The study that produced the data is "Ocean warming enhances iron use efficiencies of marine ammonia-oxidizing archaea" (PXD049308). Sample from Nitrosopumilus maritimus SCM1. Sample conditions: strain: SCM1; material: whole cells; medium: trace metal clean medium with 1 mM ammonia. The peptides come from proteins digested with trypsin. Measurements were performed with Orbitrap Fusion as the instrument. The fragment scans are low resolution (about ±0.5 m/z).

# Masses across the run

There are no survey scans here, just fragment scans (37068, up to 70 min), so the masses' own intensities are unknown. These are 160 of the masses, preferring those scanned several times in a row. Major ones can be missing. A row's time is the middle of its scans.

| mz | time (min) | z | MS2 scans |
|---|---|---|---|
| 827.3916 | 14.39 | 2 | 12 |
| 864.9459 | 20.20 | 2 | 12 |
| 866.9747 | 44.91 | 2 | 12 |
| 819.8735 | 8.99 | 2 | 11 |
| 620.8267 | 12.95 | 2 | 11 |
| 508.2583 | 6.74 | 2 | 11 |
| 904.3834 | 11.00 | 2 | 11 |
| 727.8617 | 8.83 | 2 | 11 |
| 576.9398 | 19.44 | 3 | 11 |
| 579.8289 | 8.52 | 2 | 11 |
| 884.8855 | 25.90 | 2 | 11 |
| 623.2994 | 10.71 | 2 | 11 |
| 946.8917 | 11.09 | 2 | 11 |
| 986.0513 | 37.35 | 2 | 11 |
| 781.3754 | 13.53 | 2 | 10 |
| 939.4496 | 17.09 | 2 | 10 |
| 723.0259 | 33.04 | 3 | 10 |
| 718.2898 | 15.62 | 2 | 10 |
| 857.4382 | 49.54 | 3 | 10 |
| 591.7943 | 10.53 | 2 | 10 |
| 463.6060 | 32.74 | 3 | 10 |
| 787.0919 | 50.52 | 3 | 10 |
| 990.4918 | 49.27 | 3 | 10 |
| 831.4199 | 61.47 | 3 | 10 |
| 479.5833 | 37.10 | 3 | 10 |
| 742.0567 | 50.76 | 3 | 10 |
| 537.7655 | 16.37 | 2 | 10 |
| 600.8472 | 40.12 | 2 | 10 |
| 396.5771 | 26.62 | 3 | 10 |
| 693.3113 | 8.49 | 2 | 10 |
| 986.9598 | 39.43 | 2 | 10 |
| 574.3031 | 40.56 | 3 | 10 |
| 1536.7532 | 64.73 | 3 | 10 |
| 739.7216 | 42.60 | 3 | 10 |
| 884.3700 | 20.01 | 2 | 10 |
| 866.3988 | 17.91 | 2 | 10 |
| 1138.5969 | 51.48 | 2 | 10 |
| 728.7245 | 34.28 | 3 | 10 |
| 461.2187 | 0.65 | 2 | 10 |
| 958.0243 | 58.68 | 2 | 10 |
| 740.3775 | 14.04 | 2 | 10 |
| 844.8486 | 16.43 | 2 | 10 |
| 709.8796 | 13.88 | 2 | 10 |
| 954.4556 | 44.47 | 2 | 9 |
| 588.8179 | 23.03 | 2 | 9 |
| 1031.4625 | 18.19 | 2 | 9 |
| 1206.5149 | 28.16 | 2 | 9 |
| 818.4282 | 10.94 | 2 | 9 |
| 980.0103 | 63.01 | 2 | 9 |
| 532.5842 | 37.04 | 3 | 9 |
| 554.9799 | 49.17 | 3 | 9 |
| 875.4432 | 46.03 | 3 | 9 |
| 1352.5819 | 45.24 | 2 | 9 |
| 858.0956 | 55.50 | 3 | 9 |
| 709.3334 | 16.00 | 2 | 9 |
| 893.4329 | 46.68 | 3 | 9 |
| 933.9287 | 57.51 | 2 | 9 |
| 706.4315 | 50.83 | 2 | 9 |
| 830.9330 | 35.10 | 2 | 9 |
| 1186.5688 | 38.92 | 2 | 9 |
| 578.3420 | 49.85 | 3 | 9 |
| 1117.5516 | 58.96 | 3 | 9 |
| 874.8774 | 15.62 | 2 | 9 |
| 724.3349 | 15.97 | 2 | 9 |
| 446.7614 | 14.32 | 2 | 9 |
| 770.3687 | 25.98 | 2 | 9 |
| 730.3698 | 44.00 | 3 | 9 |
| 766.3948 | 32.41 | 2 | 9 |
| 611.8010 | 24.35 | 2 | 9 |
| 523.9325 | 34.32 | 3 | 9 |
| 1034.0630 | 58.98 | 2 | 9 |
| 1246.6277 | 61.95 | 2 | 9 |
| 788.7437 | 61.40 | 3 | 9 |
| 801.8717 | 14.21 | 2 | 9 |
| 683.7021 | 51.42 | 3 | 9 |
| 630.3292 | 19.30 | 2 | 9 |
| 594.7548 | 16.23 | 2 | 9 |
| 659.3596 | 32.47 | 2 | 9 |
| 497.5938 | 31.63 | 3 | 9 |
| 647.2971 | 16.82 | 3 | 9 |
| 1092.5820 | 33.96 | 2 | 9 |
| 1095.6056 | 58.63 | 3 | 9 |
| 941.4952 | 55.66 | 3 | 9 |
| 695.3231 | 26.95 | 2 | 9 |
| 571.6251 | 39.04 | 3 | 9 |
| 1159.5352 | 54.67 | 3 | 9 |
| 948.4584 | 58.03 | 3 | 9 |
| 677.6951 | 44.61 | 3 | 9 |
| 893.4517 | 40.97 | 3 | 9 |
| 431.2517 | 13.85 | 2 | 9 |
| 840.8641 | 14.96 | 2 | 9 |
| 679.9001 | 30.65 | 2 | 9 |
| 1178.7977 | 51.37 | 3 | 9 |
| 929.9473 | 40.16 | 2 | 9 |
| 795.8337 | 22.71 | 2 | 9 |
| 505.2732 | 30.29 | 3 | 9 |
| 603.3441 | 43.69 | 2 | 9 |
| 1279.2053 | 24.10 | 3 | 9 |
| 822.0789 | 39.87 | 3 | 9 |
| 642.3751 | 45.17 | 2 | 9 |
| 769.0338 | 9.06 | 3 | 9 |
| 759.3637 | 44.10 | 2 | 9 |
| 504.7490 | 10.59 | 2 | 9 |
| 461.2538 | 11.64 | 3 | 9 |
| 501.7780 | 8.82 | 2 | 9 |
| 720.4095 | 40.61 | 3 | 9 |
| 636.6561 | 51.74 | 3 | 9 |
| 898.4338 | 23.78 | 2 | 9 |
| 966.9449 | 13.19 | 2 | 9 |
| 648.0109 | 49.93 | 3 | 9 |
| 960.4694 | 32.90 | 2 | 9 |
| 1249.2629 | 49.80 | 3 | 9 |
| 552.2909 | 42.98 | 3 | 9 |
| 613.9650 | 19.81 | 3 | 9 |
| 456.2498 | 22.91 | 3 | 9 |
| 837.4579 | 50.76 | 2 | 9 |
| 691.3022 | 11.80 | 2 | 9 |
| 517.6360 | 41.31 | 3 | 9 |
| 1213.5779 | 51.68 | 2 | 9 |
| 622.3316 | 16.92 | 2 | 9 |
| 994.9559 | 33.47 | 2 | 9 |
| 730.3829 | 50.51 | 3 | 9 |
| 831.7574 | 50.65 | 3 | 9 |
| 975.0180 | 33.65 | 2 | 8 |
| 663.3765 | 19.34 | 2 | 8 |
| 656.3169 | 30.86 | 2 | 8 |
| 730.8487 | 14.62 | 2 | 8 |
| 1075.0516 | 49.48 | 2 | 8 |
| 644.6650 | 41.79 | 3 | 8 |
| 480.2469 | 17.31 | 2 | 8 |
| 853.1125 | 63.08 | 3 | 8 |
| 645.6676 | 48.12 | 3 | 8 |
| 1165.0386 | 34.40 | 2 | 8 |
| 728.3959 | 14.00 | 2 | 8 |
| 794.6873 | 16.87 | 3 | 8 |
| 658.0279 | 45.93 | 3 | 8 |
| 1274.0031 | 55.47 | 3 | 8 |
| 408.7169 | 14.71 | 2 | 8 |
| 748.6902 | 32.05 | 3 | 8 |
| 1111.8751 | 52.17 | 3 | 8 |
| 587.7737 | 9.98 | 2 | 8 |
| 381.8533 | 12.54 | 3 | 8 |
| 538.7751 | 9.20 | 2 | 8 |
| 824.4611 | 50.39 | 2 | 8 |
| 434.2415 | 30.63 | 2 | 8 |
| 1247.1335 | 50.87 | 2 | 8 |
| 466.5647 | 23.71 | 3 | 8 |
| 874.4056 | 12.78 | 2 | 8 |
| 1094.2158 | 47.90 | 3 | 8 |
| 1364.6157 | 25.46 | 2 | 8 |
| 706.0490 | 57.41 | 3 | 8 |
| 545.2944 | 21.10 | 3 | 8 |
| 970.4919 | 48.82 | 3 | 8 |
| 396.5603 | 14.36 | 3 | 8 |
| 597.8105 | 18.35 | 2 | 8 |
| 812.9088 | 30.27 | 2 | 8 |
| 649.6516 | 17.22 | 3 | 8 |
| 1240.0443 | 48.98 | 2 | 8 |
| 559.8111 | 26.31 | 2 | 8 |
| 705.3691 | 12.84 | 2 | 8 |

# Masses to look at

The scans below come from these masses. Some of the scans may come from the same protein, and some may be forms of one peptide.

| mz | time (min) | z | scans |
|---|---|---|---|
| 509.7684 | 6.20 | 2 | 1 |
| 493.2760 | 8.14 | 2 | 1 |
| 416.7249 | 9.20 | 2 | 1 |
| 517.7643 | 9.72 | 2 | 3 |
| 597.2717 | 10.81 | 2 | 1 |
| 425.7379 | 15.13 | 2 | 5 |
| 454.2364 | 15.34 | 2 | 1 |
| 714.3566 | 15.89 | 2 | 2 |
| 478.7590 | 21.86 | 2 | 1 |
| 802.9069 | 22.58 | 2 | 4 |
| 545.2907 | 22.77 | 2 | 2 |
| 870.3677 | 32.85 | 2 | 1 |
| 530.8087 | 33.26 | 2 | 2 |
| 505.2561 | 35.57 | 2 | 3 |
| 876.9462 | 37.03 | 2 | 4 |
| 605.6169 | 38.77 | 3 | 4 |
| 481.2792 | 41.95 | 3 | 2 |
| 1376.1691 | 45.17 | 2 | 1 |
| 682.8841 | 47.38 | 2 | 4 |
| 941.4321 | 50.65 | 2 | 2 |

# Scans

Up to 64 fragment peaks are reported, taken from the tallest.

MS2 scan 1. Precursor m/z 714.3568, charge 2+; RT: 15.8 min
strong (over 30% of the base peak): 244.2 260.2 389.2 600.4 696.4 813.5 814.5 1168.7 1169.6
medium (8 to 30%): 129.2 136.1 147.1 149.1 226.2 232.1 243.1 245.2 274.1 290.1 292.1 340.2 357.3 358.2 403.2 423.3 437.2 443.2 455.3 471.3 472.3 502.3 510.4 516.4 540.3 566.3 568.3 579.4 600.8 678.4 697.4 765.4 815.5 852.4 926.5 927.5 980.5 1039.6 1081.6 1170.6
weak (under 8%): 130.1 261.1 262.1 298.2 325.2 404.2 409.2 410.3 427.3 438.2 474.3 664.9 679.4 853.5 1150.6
Assignments: 147.1 is y_1 +K, 579.4 is y_5, 813.5 is y_7 +PH, 926.5 is y_8 +I, 1039.6 is y_9 +I, 1168.7 is y_10 +E, 664.9 is y_11++ +C[Carbamidomethyl], 260.2 is b_2 +VC[Carbamidomethyl], 389.2 is b_3 +E, 502.3 is b_4 +I, 129.2 is y_1-H2O, 1150.6 is y_10-H2O, 232.1 is a_2, 474.3 is a_4, 814.5 is y_7 isotope, 927.5 is y_8 isotope, 1169.6 is y_10 isotope
Best hit: VC[Carbamidomethyl]EIIPHAEMTK - 99%
Source protein: Aminotransferase class-III (Nmar_0148, A9A1S7)

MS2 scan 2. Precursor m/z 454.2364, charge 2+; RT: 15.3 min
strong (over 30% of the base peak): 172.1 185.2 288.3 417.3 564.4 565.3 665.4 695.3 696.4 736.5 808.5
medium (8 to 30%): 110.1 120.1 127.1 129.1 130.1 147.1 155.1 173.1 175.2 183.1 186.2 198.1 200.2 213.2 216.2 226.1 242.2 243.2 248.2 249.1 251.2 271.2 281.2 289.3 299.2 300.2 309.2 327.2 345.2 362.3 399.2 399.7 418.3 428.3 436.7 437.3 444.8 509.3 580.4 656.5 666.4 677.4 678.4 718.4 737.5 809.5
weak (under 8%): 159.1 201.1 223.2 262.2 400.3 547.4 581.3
Assignments: 175.2 is y_1 +R, 288.3 is y_2 +L, 417.3 is y_3 +E, 564.4 is y_4 +F, 665.4 is y_5 +T, 736.5 is y_6 +A, 172.1 is b_2 +GN, 243.2 is b_3 +A, 271.2 is y_2-NH3, 547.4 is y_4-NH3, 718.4 is y_6-H2O, 155.1 is b_2-NH3, 226.1 is b_3-NH3, 327.2 is b_4-NH3, 120.1 is imm. F, 418.3 is y_3 isotope, 565.3 is y_4 isotope, 666.4 is y_5 isotope, 737.5 is y_6 isotope
Best hit: GNATFELR - 99%
Source protein: Beta-lactamase domain protein (Nmar_1539, A9A4Y1)

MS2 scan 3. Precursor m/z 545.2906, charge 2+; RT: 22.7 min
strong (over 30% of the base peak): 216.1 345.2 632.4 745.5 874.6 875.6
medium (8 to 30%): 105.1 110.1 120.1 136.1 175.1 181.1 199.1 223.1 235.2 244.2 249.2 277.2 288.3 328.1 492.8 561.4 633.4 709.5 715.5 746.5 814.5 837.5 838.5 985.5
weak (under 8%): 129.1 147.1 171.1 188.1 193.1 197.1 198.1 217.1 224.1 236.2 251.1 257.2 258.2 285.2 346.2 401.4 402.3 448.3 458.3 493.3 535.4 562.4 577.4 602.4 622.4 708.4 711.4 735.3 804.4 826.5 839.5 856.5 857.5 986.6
Assignments: 175.1 is y_1 +R, 288.3 is y_2 +L, 401.4 is y_3 +I, 561.4 is y_4 +C[Carbamidomethyl], 632.4 is y_5 +A, 745.5 is y_6 +I, 874.6 is y_7 +E, 216.1 is b_2 +SQ, 345.2 is b_3 +E, 458.3 is b_4 +I, 856.5 is y_7-H2O, 985.5 is y_8-NH3, 492.8 is y_8-H2O++, 198.1 is b_2-H2O, 199.1 is b_2-NH3, 328.1 is b_3-NH3, 188.1 is a_2, 562.4 is y_4 isotope, 633.4 is y_5 isotope, 746.5 is y_6 isotope, 875.6 is y_7 isotope, 986.6 is y_8-NH3 isotope
Best hit: SQEIAC[Carbamidomethyl]ILR - 99%
Source protein: Beta-lactamase domain protein (Nmar_1539, A9A4Y1)

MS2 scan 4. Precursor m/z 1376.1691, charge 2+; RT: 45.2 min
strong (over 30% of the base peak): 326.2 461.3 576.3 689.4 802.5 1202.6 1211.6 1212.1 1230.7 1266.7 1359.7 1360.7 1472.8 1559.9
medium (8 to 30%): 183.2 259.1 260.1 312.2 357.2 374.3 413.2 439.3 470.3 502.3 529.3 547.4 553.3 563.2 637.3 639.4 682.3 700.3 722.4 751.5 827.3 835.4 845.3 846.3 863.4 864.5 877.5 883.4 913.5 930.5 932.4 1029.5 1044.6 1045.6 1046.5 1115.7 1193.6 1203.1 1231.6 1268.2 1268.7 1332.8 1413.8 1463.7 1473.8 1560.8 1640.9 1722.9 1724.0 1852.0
Assignments: 260.1 is y_2 +LK, 374.3 is y_3 +N, 461.3 is y_4 +S, 576.3 is y_5 +D, 689.4 is y_6 +I, 802.5 is y_7 +L, 930.5 is y_8 +Q, 1044.6 is y_9 +N, 1115.7 is y_10 +A, 1230.7 is y_11 +D, 1359.7 is y_12 +E, 1472.8 is y_13 +I, 1559.9 is y_14 +S, 1722.9 is y_15 +Y, 1852.0 is y_16 +E, 1211.6 is y_22++, 1268.2 is y_23++ +L, 1029.5 is b_10, 357.2 is y_3-NH3, 913.5 is y_8-NH3, 1202.6 is y_22-H2O++, 312.2 is b_3-H2O, 637.3 is b_6-H2O, 1231.6 is y_11 isotope, 1360.7 is y_12 isotope, 1473.8 is y_13 isotope, 1560.8 is y_14 isotope, 1724.0 is y_15 isotope
Best hit: ESLPLDSGTEYSIEDANQLIDSNLK - 99%
Source protein: 7-carboxy-7-deazaguanine synthase (queE, A9A528)

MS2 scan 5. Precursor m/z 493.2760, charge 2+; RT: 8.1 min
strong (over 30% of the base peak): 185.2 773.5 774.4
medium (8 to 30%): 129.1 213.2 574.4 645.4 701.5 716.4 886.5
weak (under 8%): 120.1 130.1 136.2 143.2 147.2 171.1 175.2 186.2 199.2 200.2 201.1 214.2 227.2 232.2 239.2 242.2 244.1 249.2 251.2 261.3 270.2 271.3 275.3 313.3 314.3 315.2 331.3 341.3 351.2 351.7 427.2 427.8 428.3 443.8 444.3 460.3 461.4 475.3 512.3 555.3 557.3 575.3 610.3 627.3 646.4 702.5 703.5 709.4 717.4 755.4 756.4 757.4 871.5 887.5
Assignments: 175.2 is y_1 +R, 232.2 is y_2 +G, 331.3 is y_3 +V, 460.3 is y_4 +E, 574.4 is y_5 +N, 645.4 is y_6 +A, 716.4 is y_7 +A, 773.5 is y_8 +G, 886.5 is y_9 +L, 443.8 is y_9++, 213.2 is b_2 +VL, 270.2 is b_3 +G, 756.4 is y_8-NH3, 185.2 is a_2, 242.2 is a_3, 461.4 is y_4 isotope, 575.3 is y_5 isotope, 646.4 is y_6 isotope, 717.4 is y_7 isotope, 757.4 is y_8-NH3 isotope, 774.4 is y_8 isotope, 887.5 is y_9 isotope
Best hit: VLGAANEVGR - 99%
Source protein: Beta-lactamase domain protein (Nmar_1539, A9A4Y1)

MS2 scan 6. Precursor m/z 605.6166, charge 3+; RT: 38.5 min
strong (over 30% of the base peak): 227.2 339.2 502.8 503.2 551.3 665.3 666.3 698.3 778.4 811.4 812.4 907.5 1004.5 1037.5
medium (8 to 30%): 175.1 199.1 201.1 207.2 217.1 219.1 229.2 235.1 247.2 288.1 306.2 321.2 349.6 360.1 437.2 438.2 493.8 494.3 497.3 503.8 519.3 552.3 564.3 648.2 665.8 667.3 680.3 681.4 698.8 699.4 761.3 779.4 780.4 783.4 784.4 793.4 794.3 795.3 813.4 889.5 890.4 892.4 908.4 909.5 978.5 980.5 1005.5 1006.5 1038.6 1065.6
Assignments: 175.1 is y_1 +R, 306.2 is y_2 +M, 437.2 is y_3 +M, 551.3 is y_4 +N, 665.3 is y_5 +N, 778.4 is y_6 +L, 907.5 is y_7 +E, 1004.5 is y_8 +P, 502.8 is y_8++, 339.2 is b_3 +NSH, 698.3 is b_6 +PFD, 811.4 is b_7 +L, 1037.5 is b_9 +PE, 519.3 is b_9++, 288.1 is y_2-H2O, 761.3 is y_6-NH3, 889.5 is y_7-H2O, 321.2 is b_3-H2O, 680.3 is b_6-H2O, 890.4 is b_8-H2O or y_7-NH3, 552.3 is y_4 isotope, 779.4 is y_6 isotope, 812.4 is b_7 isotope, 1005.5 is y_8 isotope, 1038.6 is b_9 isotope
Best hit: NSHPFDLPELNNMMR - 99%
Source protein: Beta-lactamase domain protein (Nmar_1539, A9A4Y1)

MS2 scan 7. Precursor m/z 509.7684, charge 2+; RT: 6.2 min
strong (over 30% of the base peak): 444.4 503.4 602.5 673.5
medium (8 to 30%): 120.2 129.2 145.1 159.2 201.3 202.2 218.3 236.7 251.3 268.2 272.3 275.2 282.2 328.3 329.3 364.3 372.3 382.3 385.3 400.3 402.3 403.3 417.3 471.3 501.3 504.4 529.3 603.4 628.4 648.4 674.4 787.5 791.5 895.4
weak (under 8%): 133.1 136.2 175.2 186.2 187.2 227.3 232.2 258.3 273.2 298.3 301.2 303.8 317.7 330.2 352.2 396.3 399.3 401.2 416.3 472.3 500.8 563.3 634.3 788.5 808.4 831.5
Assignments: 175.2 is y_1 +R, 402.3 is y_4 +GAV, 503.4 is y_5 +T, 602.5 is y_6 +V, 673.5 is y_7 +A, 787.5 is y_8 +N, 145.1 is b_2 +SG, 232.2 is b_3 +S, 417.3 is b_5 +NA, 329.3 is b_4-NH3, 399.3 is b_5-H2O, 400.3 is b_5-NH3, 328.3 is y_3-NH3 or b_4-H2O, 385.3 is y_4-NH3 or y_8-H2O++, 500.8 is prec-H2O++, 401.2 is b_5-NH3 isotope, 403.3 is y_4 isotope, 504.4 is y_5 isotope, 603.4 is y_6 isotope, 788.5 is y_8 isotope
Best hit: SGSNAVTGAVR - 99%
Source protein: Aminotransferase class-III (Nmar_0148, A9A1S7)

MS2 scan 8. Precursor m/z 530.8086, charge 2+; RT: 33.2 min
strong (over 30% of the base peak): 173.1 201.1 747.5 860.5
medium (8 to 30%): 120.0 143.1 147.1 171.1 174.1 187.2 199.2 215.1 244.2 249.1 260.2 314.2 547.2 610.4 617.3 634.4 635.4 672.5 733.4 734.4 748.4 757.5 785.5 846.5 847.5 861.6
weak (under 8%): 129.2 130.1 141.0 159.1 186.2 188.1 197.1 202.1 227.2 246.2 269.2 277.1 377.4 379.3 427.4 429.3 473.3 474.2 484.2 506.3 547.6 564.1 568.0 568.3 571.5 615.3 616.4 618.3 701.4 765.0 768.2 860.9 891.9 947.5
Assignments: 147.1 is y_1 +K, 246.2 is y_2 +V, 377.4 is y_3 +M, 506.3 is y_4 +E, 634.4 is y_5 +Q, 747.5 is y_6 +L, 860.5 is y_7 +L, 201.1 is b_2 +SL, 314.2 is b_3 +L, 427.4 is b_4 +L, 129.2 is y_1-H2O, 616.4 is y_5-H2O, 617.3 is y_5-NH3, 173.1 is a_2, 618.3 is y_5-NH3 isotope, 635.4 is y_5 isotope, 748.4 is y_6 isotope
Best hit: SLLLQEMVK - 99%
Source protein: Aminotransferase class-III (Nmar_0148, A9A1S7)

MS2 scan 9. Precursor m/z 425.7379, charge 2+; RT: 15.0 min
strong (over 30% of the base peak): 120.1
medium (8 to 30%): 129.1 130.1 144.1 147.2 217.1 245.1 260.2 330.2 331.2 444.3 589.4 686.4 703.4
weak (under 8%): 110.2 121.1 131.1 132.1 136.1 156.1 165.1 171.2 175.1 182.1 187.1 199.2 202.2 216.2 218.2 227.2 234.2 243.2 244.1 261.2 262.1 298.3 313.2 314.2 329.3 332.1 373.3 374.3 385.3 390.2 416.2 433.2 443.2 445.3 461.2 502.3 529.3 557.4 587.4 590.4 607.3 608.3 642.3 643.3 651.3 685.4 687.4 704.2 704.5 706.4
Assignments: 147.2 is y_1 +K, 260.2 is y_2 +I, 373.3 is y_3 +L, 502.3 is y_4 +E, 589.4 is y_5 +S, 703.4 is y_6 +N, 262.1 is b_2 +FN, 129.1 is y_1-H2O, 130.1 is y_1-NH3, 243.2 is y_2-NH3, 685.4 is y_6-H2O, 244.1 is b_2-H2O, 245.1 is b_2-NH3, 461.2 is b_4-NH3, 234.2 is a_2, 686.4 is b_6-H2O or y_6-NH3, 374.3 is y_3 isotope, 590.4 is y_5 isotope
Best hit: FNSELIK - 99%
Source protein: Aminotransferase class-III (Nmar_0148, A9A1S7)

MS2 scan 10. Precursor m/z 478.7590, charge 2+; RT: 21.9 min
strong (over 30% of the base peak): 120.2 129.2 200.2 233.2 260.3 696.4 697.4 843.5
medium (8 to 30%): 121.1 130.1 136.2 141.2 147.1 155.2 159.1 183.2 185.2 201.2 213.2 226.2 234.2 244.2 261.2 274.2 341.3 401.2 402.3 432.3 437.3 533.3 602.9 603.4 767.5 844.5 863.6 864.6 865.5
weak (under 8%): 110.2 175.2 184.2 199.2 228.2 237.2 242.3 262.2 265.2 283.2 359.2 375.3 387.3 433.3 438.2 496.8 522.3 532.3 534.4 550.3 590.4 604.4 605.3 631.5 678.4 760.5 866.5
Assignments: 147.1 is y_1 +K, 260.3 is y_2 +I, 375.3 is y_3 +D, 432.3 is y_4 +G, 533.3 is y_5 +T, 696.4 is y_6 +Y, 843.5 is y_7 +F, 261.2 is b_2 +LF, 129.2 is y_1-H2O, 242.3 is y_2-H2O, 678.4 is y_6-H2O, 244.2 is b_2-NH3, 233.2 is a_2, 120.2 is imm. F, 136.2 is imm. Y, 433.3 is y_4 isotope, 534.4 is y_5 isotope, 844.5 is y_7 isotope
Best hit: LFYTGDIK - 99%
Source protein: Beta-lactamase domain protein (Nmar_1539, A9A4Y1)

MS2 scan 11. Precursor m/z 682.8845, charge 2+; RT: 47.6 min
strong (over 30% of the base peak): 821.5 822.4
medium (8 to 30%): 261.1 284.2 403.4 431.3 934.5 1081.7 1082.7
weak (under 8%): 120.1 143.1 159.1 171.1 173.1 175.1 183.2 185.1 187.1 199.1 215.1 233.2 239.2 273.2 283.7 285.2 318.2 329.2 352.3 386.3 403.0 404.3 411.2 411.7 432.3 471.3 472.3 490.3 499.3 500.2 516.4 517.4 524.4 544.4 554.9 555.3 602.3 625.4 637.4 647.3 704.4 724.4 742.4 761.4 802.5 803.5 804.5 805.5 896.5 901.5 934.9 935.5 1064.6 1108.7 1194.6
Assignments: 175.1 is y_1 +R, 490.3 is y_4 +SVE, 724.4 is y_6 +SF, 821.5 is y_7 +P, 411.2 is y_7++, 934.5 is y_8 +I, 1081.7 is y_9 +F, 1194.6 is y_10 +L, 171.1 is b_2 +GI, 284.2 is b_3 +L, 431.3 is b_4 +F, 544.4 is b_5 +I, 386.3 is y_3-NH3, 803.5 is y_7-H2O, 804.5 is y_7-NH3, 143.1 is a_2, 516.4 is a_5, 403.4 is y_3 or a_4, 120.1 is imm. F, 432.3 is b_4 isotope, 822.4 is y_7 isotope, 1082.7 is y_9 isotope
Best hit: GILFIPSFSVER - 99%
Source protein: Beta-lactamase domain protein (Nmar_1539, A9A4Y1)

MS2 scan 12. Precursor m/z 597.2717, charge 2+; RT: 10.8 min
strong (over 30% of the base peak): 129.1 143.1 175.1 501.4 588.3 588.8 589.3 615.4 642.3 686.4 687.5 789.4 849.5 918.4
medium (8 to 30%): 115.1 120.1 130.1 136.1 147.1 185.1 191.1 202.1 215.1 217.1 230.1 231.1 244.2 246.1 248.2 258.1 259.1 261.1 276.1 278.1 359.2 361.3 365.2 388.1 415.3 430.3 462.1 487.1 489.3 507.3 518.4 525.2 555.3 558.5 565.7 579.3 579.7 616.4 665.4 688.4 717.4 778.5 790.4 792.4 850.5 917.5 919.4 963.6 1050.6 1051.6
Assignments: 175.1 is y_1 +R, 361.3 is y_3 +AD, 555.3 is y_5 +GH, 278.1 is y_5++, 642.3 is y_6 +S, 789.4 is y_7 +F, 918.4 is y_8 +E, 276.1 is b_2 +QF, 258.1 is b_2-H2O, 259.1 is b_2-NH3, 388.1 is b_3-NH3, 248.2 is a_2, 588.8 is prec-H2O++, 120.1 is imm. F, 790.4 is y_7 isotope, 919.4 is y_8 isotope
Best hit: QFEFSGHADR - 99%
Source protein: Beta-lactamase domain protein (Nmar_1539, A9A4Y1)

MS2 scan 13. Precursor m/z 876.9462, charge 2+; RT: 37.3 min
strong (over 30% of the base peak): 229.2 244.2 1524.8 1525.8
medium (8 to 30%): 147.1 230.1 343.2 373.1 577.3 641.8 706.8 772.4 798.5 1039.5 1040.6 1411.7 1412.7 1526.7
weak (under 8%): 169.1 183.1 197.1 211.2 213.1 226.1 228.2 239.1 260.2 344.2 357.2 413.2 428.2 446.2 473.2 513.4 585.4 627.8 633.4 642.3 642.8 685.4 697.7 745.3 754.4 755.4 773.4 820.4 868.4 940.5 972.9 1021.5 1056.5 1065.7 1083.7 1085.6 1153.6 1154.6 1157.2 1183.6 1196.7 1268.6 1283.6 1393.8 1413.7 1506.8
Assignments: 229.2 is y_2 +PI, 685.4 is b_6, 772.4 is b_7 +S, 940.5 is b_9 +PA, 1039.5 is b_10 +V, 1153.6 is b_11 +N, 577.3 is b_11++, 641.8 is b_12++ +E, 1411.7 is b_13 +E, 706.8 is b_13++, 1524.8 is b_14 +I, 211.2 is y_2-H2O, 754.4 is b_7-H2O, 1021.5 is b_10-H2O, 1393.8 is b_13-H2O, 1506.8 is b_14-H2O, 1040.6 is b_10 isotope, 1525.8 is b_14 isotope
Best hit: FGLETHSPAVNEEIPI - 99%
Source protein: Beta-lactamase domain protein (Nmar_1539, A9A4Y1)

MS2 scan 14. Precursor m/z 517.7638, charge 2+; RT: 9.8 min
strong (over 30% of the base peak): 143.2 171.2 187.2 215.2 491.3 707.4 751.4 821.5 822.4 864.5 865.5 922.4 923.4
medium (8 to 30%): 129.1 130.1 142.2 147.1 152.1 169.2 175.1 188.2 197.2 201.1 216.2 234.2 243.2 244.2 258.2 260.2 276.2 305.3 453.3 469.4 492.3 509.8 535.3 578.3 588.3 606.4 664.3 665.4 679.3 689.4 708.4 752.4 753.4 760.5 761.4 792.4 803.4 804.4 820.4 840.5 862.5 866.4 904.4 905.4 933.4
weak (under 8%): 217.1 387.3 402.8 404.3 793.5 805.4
Assignments: 147.1 is y_1 +K, 276.2 is y_2 +E, 404.3 is y_3 +Q, 535.3 is y_4 +M, 664.3 is y_5 +E, 751.4 is y_6 +S, 864.5 is y_7 +I, 171.2 is b_2 +AV, 129.1 is y_1-H2O, 258.2 is y_2-H2O, 387.3 is y_3-NH3, 143.2 is a_2, 665.4 is y_5 isotope, 752.4 is y_6 isotope, 865.5 is y_7 isotope
Best hit: AVISEMQEK - 99%
Source protein: Aminotransferase class-III (Nmar_0148, A9A1S7)

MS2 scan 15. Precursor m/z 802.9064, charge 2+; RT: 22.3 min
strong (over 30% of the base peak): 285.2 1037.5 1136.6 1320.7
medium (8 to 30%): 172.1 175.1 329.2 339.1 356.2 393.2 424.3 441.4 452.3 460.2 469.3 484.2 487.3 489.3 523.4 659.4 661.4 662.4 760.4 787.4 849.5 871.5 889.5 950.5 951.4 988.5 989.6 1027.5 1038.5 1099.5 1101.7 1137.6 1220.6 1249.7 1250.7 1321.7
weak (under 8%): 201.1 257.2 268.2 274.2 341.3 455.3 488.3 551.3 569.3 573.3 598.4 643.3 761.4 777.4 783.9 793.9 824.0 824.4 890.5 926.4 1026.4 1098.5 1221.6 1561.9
Assignments: 175.1 is y_1 +R, 329.2 is y_3 +PG, 487.3 is y_5 +GT, 659.4 is y_7 +GD, 787.4 is y_8 +Q, 950.5 is y_9 +Y, 1037.5 is y_10 +S, 1136.6 is y_11 +V, 1249.7 is y_12 +L, 1320.7 is y_13 +A, 172.1 is b_2 +NG, 285.2 is b_3 +I, 356.2 is b_4 +A, 469.3 is b_5 +L, 268.2 is b_3-NH3, 339.1 is b_4-NH3, 452.3 is b_5-NH3, 551.3 is b_6-NH3, 257.2 is a_3, 441.4 is a_5, 793.9 is prec-H2O++, 488.3 is y_5 isotope, 951.4 is y_9 isotope, 1038.5 is y_10 isotope, 1137.6 is y_11 isotope, 1250.7 is y_12 isotope, 1321.7 is y_13 isotope
Best hit: NGIALVSYQGDGTPGR - 99%
Source protein: Beta-lactamase domain protein (Nmar_1539, A9A4Y1)

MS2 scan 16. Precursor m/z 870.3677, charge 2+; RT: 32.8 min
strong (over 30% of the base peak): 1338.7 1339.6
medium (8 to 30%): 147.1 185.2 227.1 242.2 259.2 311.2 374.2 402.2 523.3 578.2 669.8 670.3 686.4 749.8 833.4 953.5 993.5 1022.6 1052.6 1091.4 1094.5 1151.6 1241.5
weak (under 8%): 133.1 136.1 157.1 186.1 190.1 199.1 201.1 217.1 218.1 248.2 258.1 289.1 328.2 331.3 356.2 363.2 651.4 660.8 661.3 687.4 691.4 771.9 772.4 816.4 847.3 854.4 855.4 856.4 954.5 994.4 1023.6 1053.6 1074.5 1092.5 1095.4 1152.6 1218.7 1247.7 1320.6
Assignments: 147.1 is y_1 +K, 248.2 is y_2 +T, 363.2 is y_3 +D, 523.3 is y_4 +C[Carbamidomethyl], 686.4 is y_5 +Y, 833.4 is y_6 +F, 993.5 is y_7 +C[Carbamidomethyl], 1094.5 is y_8 +T, 1241.5 is y_9 +F, 1338.7 is y_10 +P, 669.8 is y_10++, 749.8 is y_11++ +C[Carbamidomethyl], 185.2 is b_2 +LA, 242.2 is b_3 +G, 402.2 is b_4 +C[Carbamidomethyl], 816.4 is y_6-NH3, 1320.6 is y_10-H2O, 157.1 is a_2, 374.2 is a_4, 136.1 is imm. Y, 687.4 is y_5 isotope, 994.4 is y_7 isotope, 1095.4 is y_8 isotope, 1339.6 is y_10 isotope
Best hit: LAGC[Carbamidomethyl]PFTC[Carbamidomethyl]FYC[Carbamidomethyl]DTK - 99%
Source protein: 7-carboxy-7-deazaguanine synthase (queE, A9A528)

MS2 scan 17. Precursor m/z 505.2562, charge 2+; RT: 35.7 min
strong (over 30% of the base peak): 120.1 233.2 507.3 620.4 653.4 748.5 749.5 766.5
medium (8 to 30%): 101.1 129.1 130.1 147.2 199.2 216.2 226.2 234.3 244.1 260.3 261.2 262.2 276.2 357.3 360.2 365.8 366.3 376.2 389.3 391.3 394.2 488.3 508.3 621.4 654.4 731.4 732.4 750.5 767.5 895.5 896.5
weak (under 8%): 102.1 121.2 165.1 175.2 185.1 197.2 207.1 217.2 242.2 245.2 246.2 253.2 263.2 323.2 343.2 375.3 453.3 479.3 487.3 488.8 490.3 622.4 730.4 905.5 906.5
Assignments: 147.2 is y_1 +K, 260.3 is y_2 +I, 391.3 is y_3 +M, 653.4 is y_5 +FD, 766.5 is y_6 +L, 895.5 is y_7 +E, 244.1 is b_2 +NE, 357.3 is b_3 +L, 129.1 is y_1-H2O, 242.2 is y_2-H2O, 488.3 is y_4-H2O, 226.2 is b_2-H2O, 487.3 is b_4-NH3, 216.2 is a_2, 120.1 is imm. F, 654.4 is y_5 isotope, 767.5 is y_6 isotope, 896.5 is y_7 isotope
Best hit: NELFDMIK - 99%
Source protein: Beta-lactamase domain protein (Nmar_1539, A9A4Y1)

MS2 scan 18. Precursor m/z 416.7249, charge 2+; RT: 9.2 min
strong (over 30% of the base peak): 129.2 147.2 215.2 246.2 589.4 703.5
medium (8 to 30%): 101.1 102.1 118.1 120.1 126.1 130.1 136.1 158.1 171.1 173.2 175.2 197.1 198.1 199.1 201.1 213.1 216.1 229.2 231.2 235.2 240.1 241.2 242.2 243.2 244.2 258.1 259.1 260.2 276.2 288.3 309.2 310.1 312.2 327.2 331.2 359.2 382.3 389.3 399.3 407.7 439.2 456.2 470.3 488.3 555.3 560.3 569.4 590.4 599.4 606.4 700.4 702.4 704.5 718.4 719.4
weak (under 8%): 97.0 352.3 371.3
Assignments: 118.1 is y_1 +V, 246.2 is y_2 +K, 359.2 is y_3 +I, 488.3 is y_4 +E, 703.5 is y_6 +SQ, 352.3 is y_6++, 199.1 is b_2-H2O, 327.2 is b_3-H2O, 456.2 is b_4-H2O, 569.4 is b_5-H2O, 102.1 is a_1, 407.7 is prec-H2O++, 704.5 is y_6 isotope
Best hit: ESQEIKV - 98%
Source protein: Cytochrome oxidase assembly (Nmar_0186, A9A1W1)

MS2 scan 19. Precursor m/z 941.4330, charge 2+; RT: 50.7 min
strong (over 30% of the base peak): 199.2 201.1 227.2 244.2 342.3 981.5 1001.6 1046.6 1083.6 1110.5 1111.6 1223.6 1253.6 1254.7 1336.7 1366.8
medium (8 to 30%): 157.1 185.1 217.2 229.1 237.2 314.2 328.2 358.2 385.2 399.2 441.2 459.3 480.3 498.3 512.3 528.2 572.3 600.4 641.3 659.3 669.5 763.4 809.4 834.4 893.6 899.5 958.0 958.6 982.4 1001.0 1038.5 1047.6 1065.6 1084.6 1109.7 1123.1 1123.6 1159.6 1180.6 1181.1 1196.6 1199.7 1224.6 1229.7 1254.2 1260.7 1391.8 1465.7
Assignments: 763.4 is y_6, 834.4 is y_7 +A, 981.5 is y_8 +F, 1110.5 is y_9 +E, 1223.6 is y_10 +I, 1336.7 is y_11 +L, 1465.7 is y_12 +E, 217.2 is b_2 +ES, 659.3 is b_6, 157.1 is y_1-H2O, 199.2 is b_2-H2O, 328.2 is b_3-H2O, 399.2 is b_4-H2O, 528.2 is b_5-H2O, 641.3 is b_6-H2O, 982.4 is y_8 isotope, 1111.6 is y_9 isotope, 1224.6 is y_10 isotope
Best hit: ESEAELIEFANEVMDR - 99%
Source protein: Beta-lactamase domain protein (Nmar_1539, A9A4Y1)

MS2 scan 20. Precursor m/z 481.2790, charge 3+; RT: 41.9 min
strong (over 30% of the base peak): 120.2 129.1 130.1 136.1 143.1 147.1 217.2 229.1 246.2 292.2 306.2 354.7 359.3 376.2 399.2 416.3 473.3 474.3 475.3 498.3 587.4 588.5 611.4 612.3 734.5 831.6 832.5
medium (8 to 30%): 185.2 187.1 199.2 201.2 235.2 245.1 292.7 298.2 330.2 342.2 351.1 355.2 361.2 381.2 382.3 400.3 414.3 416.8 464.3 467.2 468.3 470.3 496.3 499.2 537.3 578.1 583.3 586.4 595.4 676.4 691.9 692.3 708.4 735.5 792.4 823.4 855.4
Assignments: 147.1 is y_1 +K, 246.2 is y_2 +V, 359.3 is y_3 +I, 474.3 is y_4 +D, 587.4 is y_5 +I, 734.5 is y_6 +F, 831.6 is y_7 +P, 416.3 is y_7++, 473.3 is y_8++ +L, 399.2 is b_3 +FNH, 498.3 is b_4 +V, 611.4 is b_5 +L, 306.2 is b_5++, 708.4 is b_6 +P, 354.7 is b_6++, 855.4 is b_7 +F, 129.1 is y_1-H2O, 342.2 is y_3-NH3, 245.1 is b_2-NH3, 381.2 is b_3-H2O, 470.3 is a_4, 583.3 is a_5, 120.2 is imm. F, 400.3 is b_3 isotope, 475.3 is y_4 isotope, 499.2 is b_4 isotope, 588.5 is y_5 isotope, 612.3 is b_5 isotope, 735.5 is y_6 isotope, 832.5 is y_7 isotope
Best hit: FNHVLPFIDIVK - 99%
Source protein: 7-carboxy-7-deazaguanine synthase (queE, A9A528)

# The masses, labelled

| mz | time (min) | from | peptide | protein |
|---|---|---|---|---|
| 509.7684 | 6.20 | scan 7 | SGSNAVTGAVR | Aminotransferase class-III (A9A1S7) |
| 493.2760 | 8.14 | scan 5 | VLGAANEVGR | Beta-lactamase domain protein (A9A4Y1) |
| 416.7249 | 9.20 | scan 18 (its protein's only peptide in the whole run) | ESQEIKV | Cytochrome oxidase assembly (A9A1W1) (rests on one peptide) |
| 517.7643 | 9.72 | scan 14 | AVISEMQEK | Aminotransferase class-III (A9A1S7) |
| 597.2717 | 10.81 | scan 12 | QFEFSGHADR | Beta-lactamase domain protein (A9A4Y1) |
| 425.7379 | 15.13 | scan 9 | FNSELIK | Aminotransferase class-III (A9A1S7) |
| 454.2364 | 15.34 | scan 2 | GNATFELR | Beta-lactamase domain protein (A9A4Y1) |
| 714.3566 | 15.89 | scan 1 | VC[Carbamidomethyl]EIIPHAEMTK | Aminotransferase class-III (A9A1S7) |
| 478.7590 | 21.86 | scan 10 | LFYTGDIK | Beta-lactamase domain protein (A9A4Y1) |
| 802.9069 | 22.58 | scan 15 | NGIALVSYQGDGTPGR | Beta-lactamase domain protein (A9A4Y1) |
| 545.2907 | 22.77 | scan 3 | SQEIAC[Carbamidomethyl]ILR | Beta-lactamase domain protein (A9A4Y1) |
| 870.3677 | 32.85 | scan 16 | LAGC[Carbamidomethyl]PFTC[Carbamidomethyl]FYC[Carbamidomethyl]DTK | queE |
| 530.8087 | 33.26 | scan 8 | SLLLQEMVK | Aminotransferase class-III (A9A1S7) |
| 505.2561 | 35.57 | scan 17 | NELFDMIK | Beta-lactamase domain protein (A9A4Y1) |
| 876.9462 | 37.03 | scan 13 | FGLETHSPAVNEEIPI | Beta-lactamase domain protein (A9A4Y1) |
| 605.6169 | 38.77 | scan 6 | NSHPFDLPELNNMMR | Beta-lactamase domain protein (A9A4Y1) |
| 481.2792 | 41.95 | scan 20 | FNHVLPFIDIVK | queE |
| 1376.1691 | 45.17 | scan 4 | ESLPLDSGTEYSIEDANQLIDSNLK | queE |
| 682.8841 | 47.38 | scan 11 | GILFIPSFSVER | Beta-lactamase domain protein (A9A4Y1) |
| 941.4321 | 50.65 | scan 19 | ESEAELIEFANEVMDR | Beta-lactamase domain protein (A9A4Y1) |

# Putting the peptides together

- Scans 1, 7, 8, 9 and 14: 5 peptides of Aminotransferase class-III (Nmar_0148, A9A1S7). These scans cover residues 108-119, 123-133, 170-176, 302-310 and 364-372 of its 442 residues.
- Scans 2, 3, 5, 6, 10, 11, 12, 13, 15, 17 and 19: 11 peptides of Beta-lactamase domain protein (Nmar_1539, A9A4Y1). These scans cover residues 5-14, 102-116, 130-137, 157-164, 200-215, 217-237, 322-337, 360-377 and 406-421 of its 421 residues.
- Scans 4, 16 and 20: 3 peptides of 7-carboxy-7-deazaguanine synthase (queE, A9A528). These scans cover residues 28-66 and 112-123 of its 237 residues.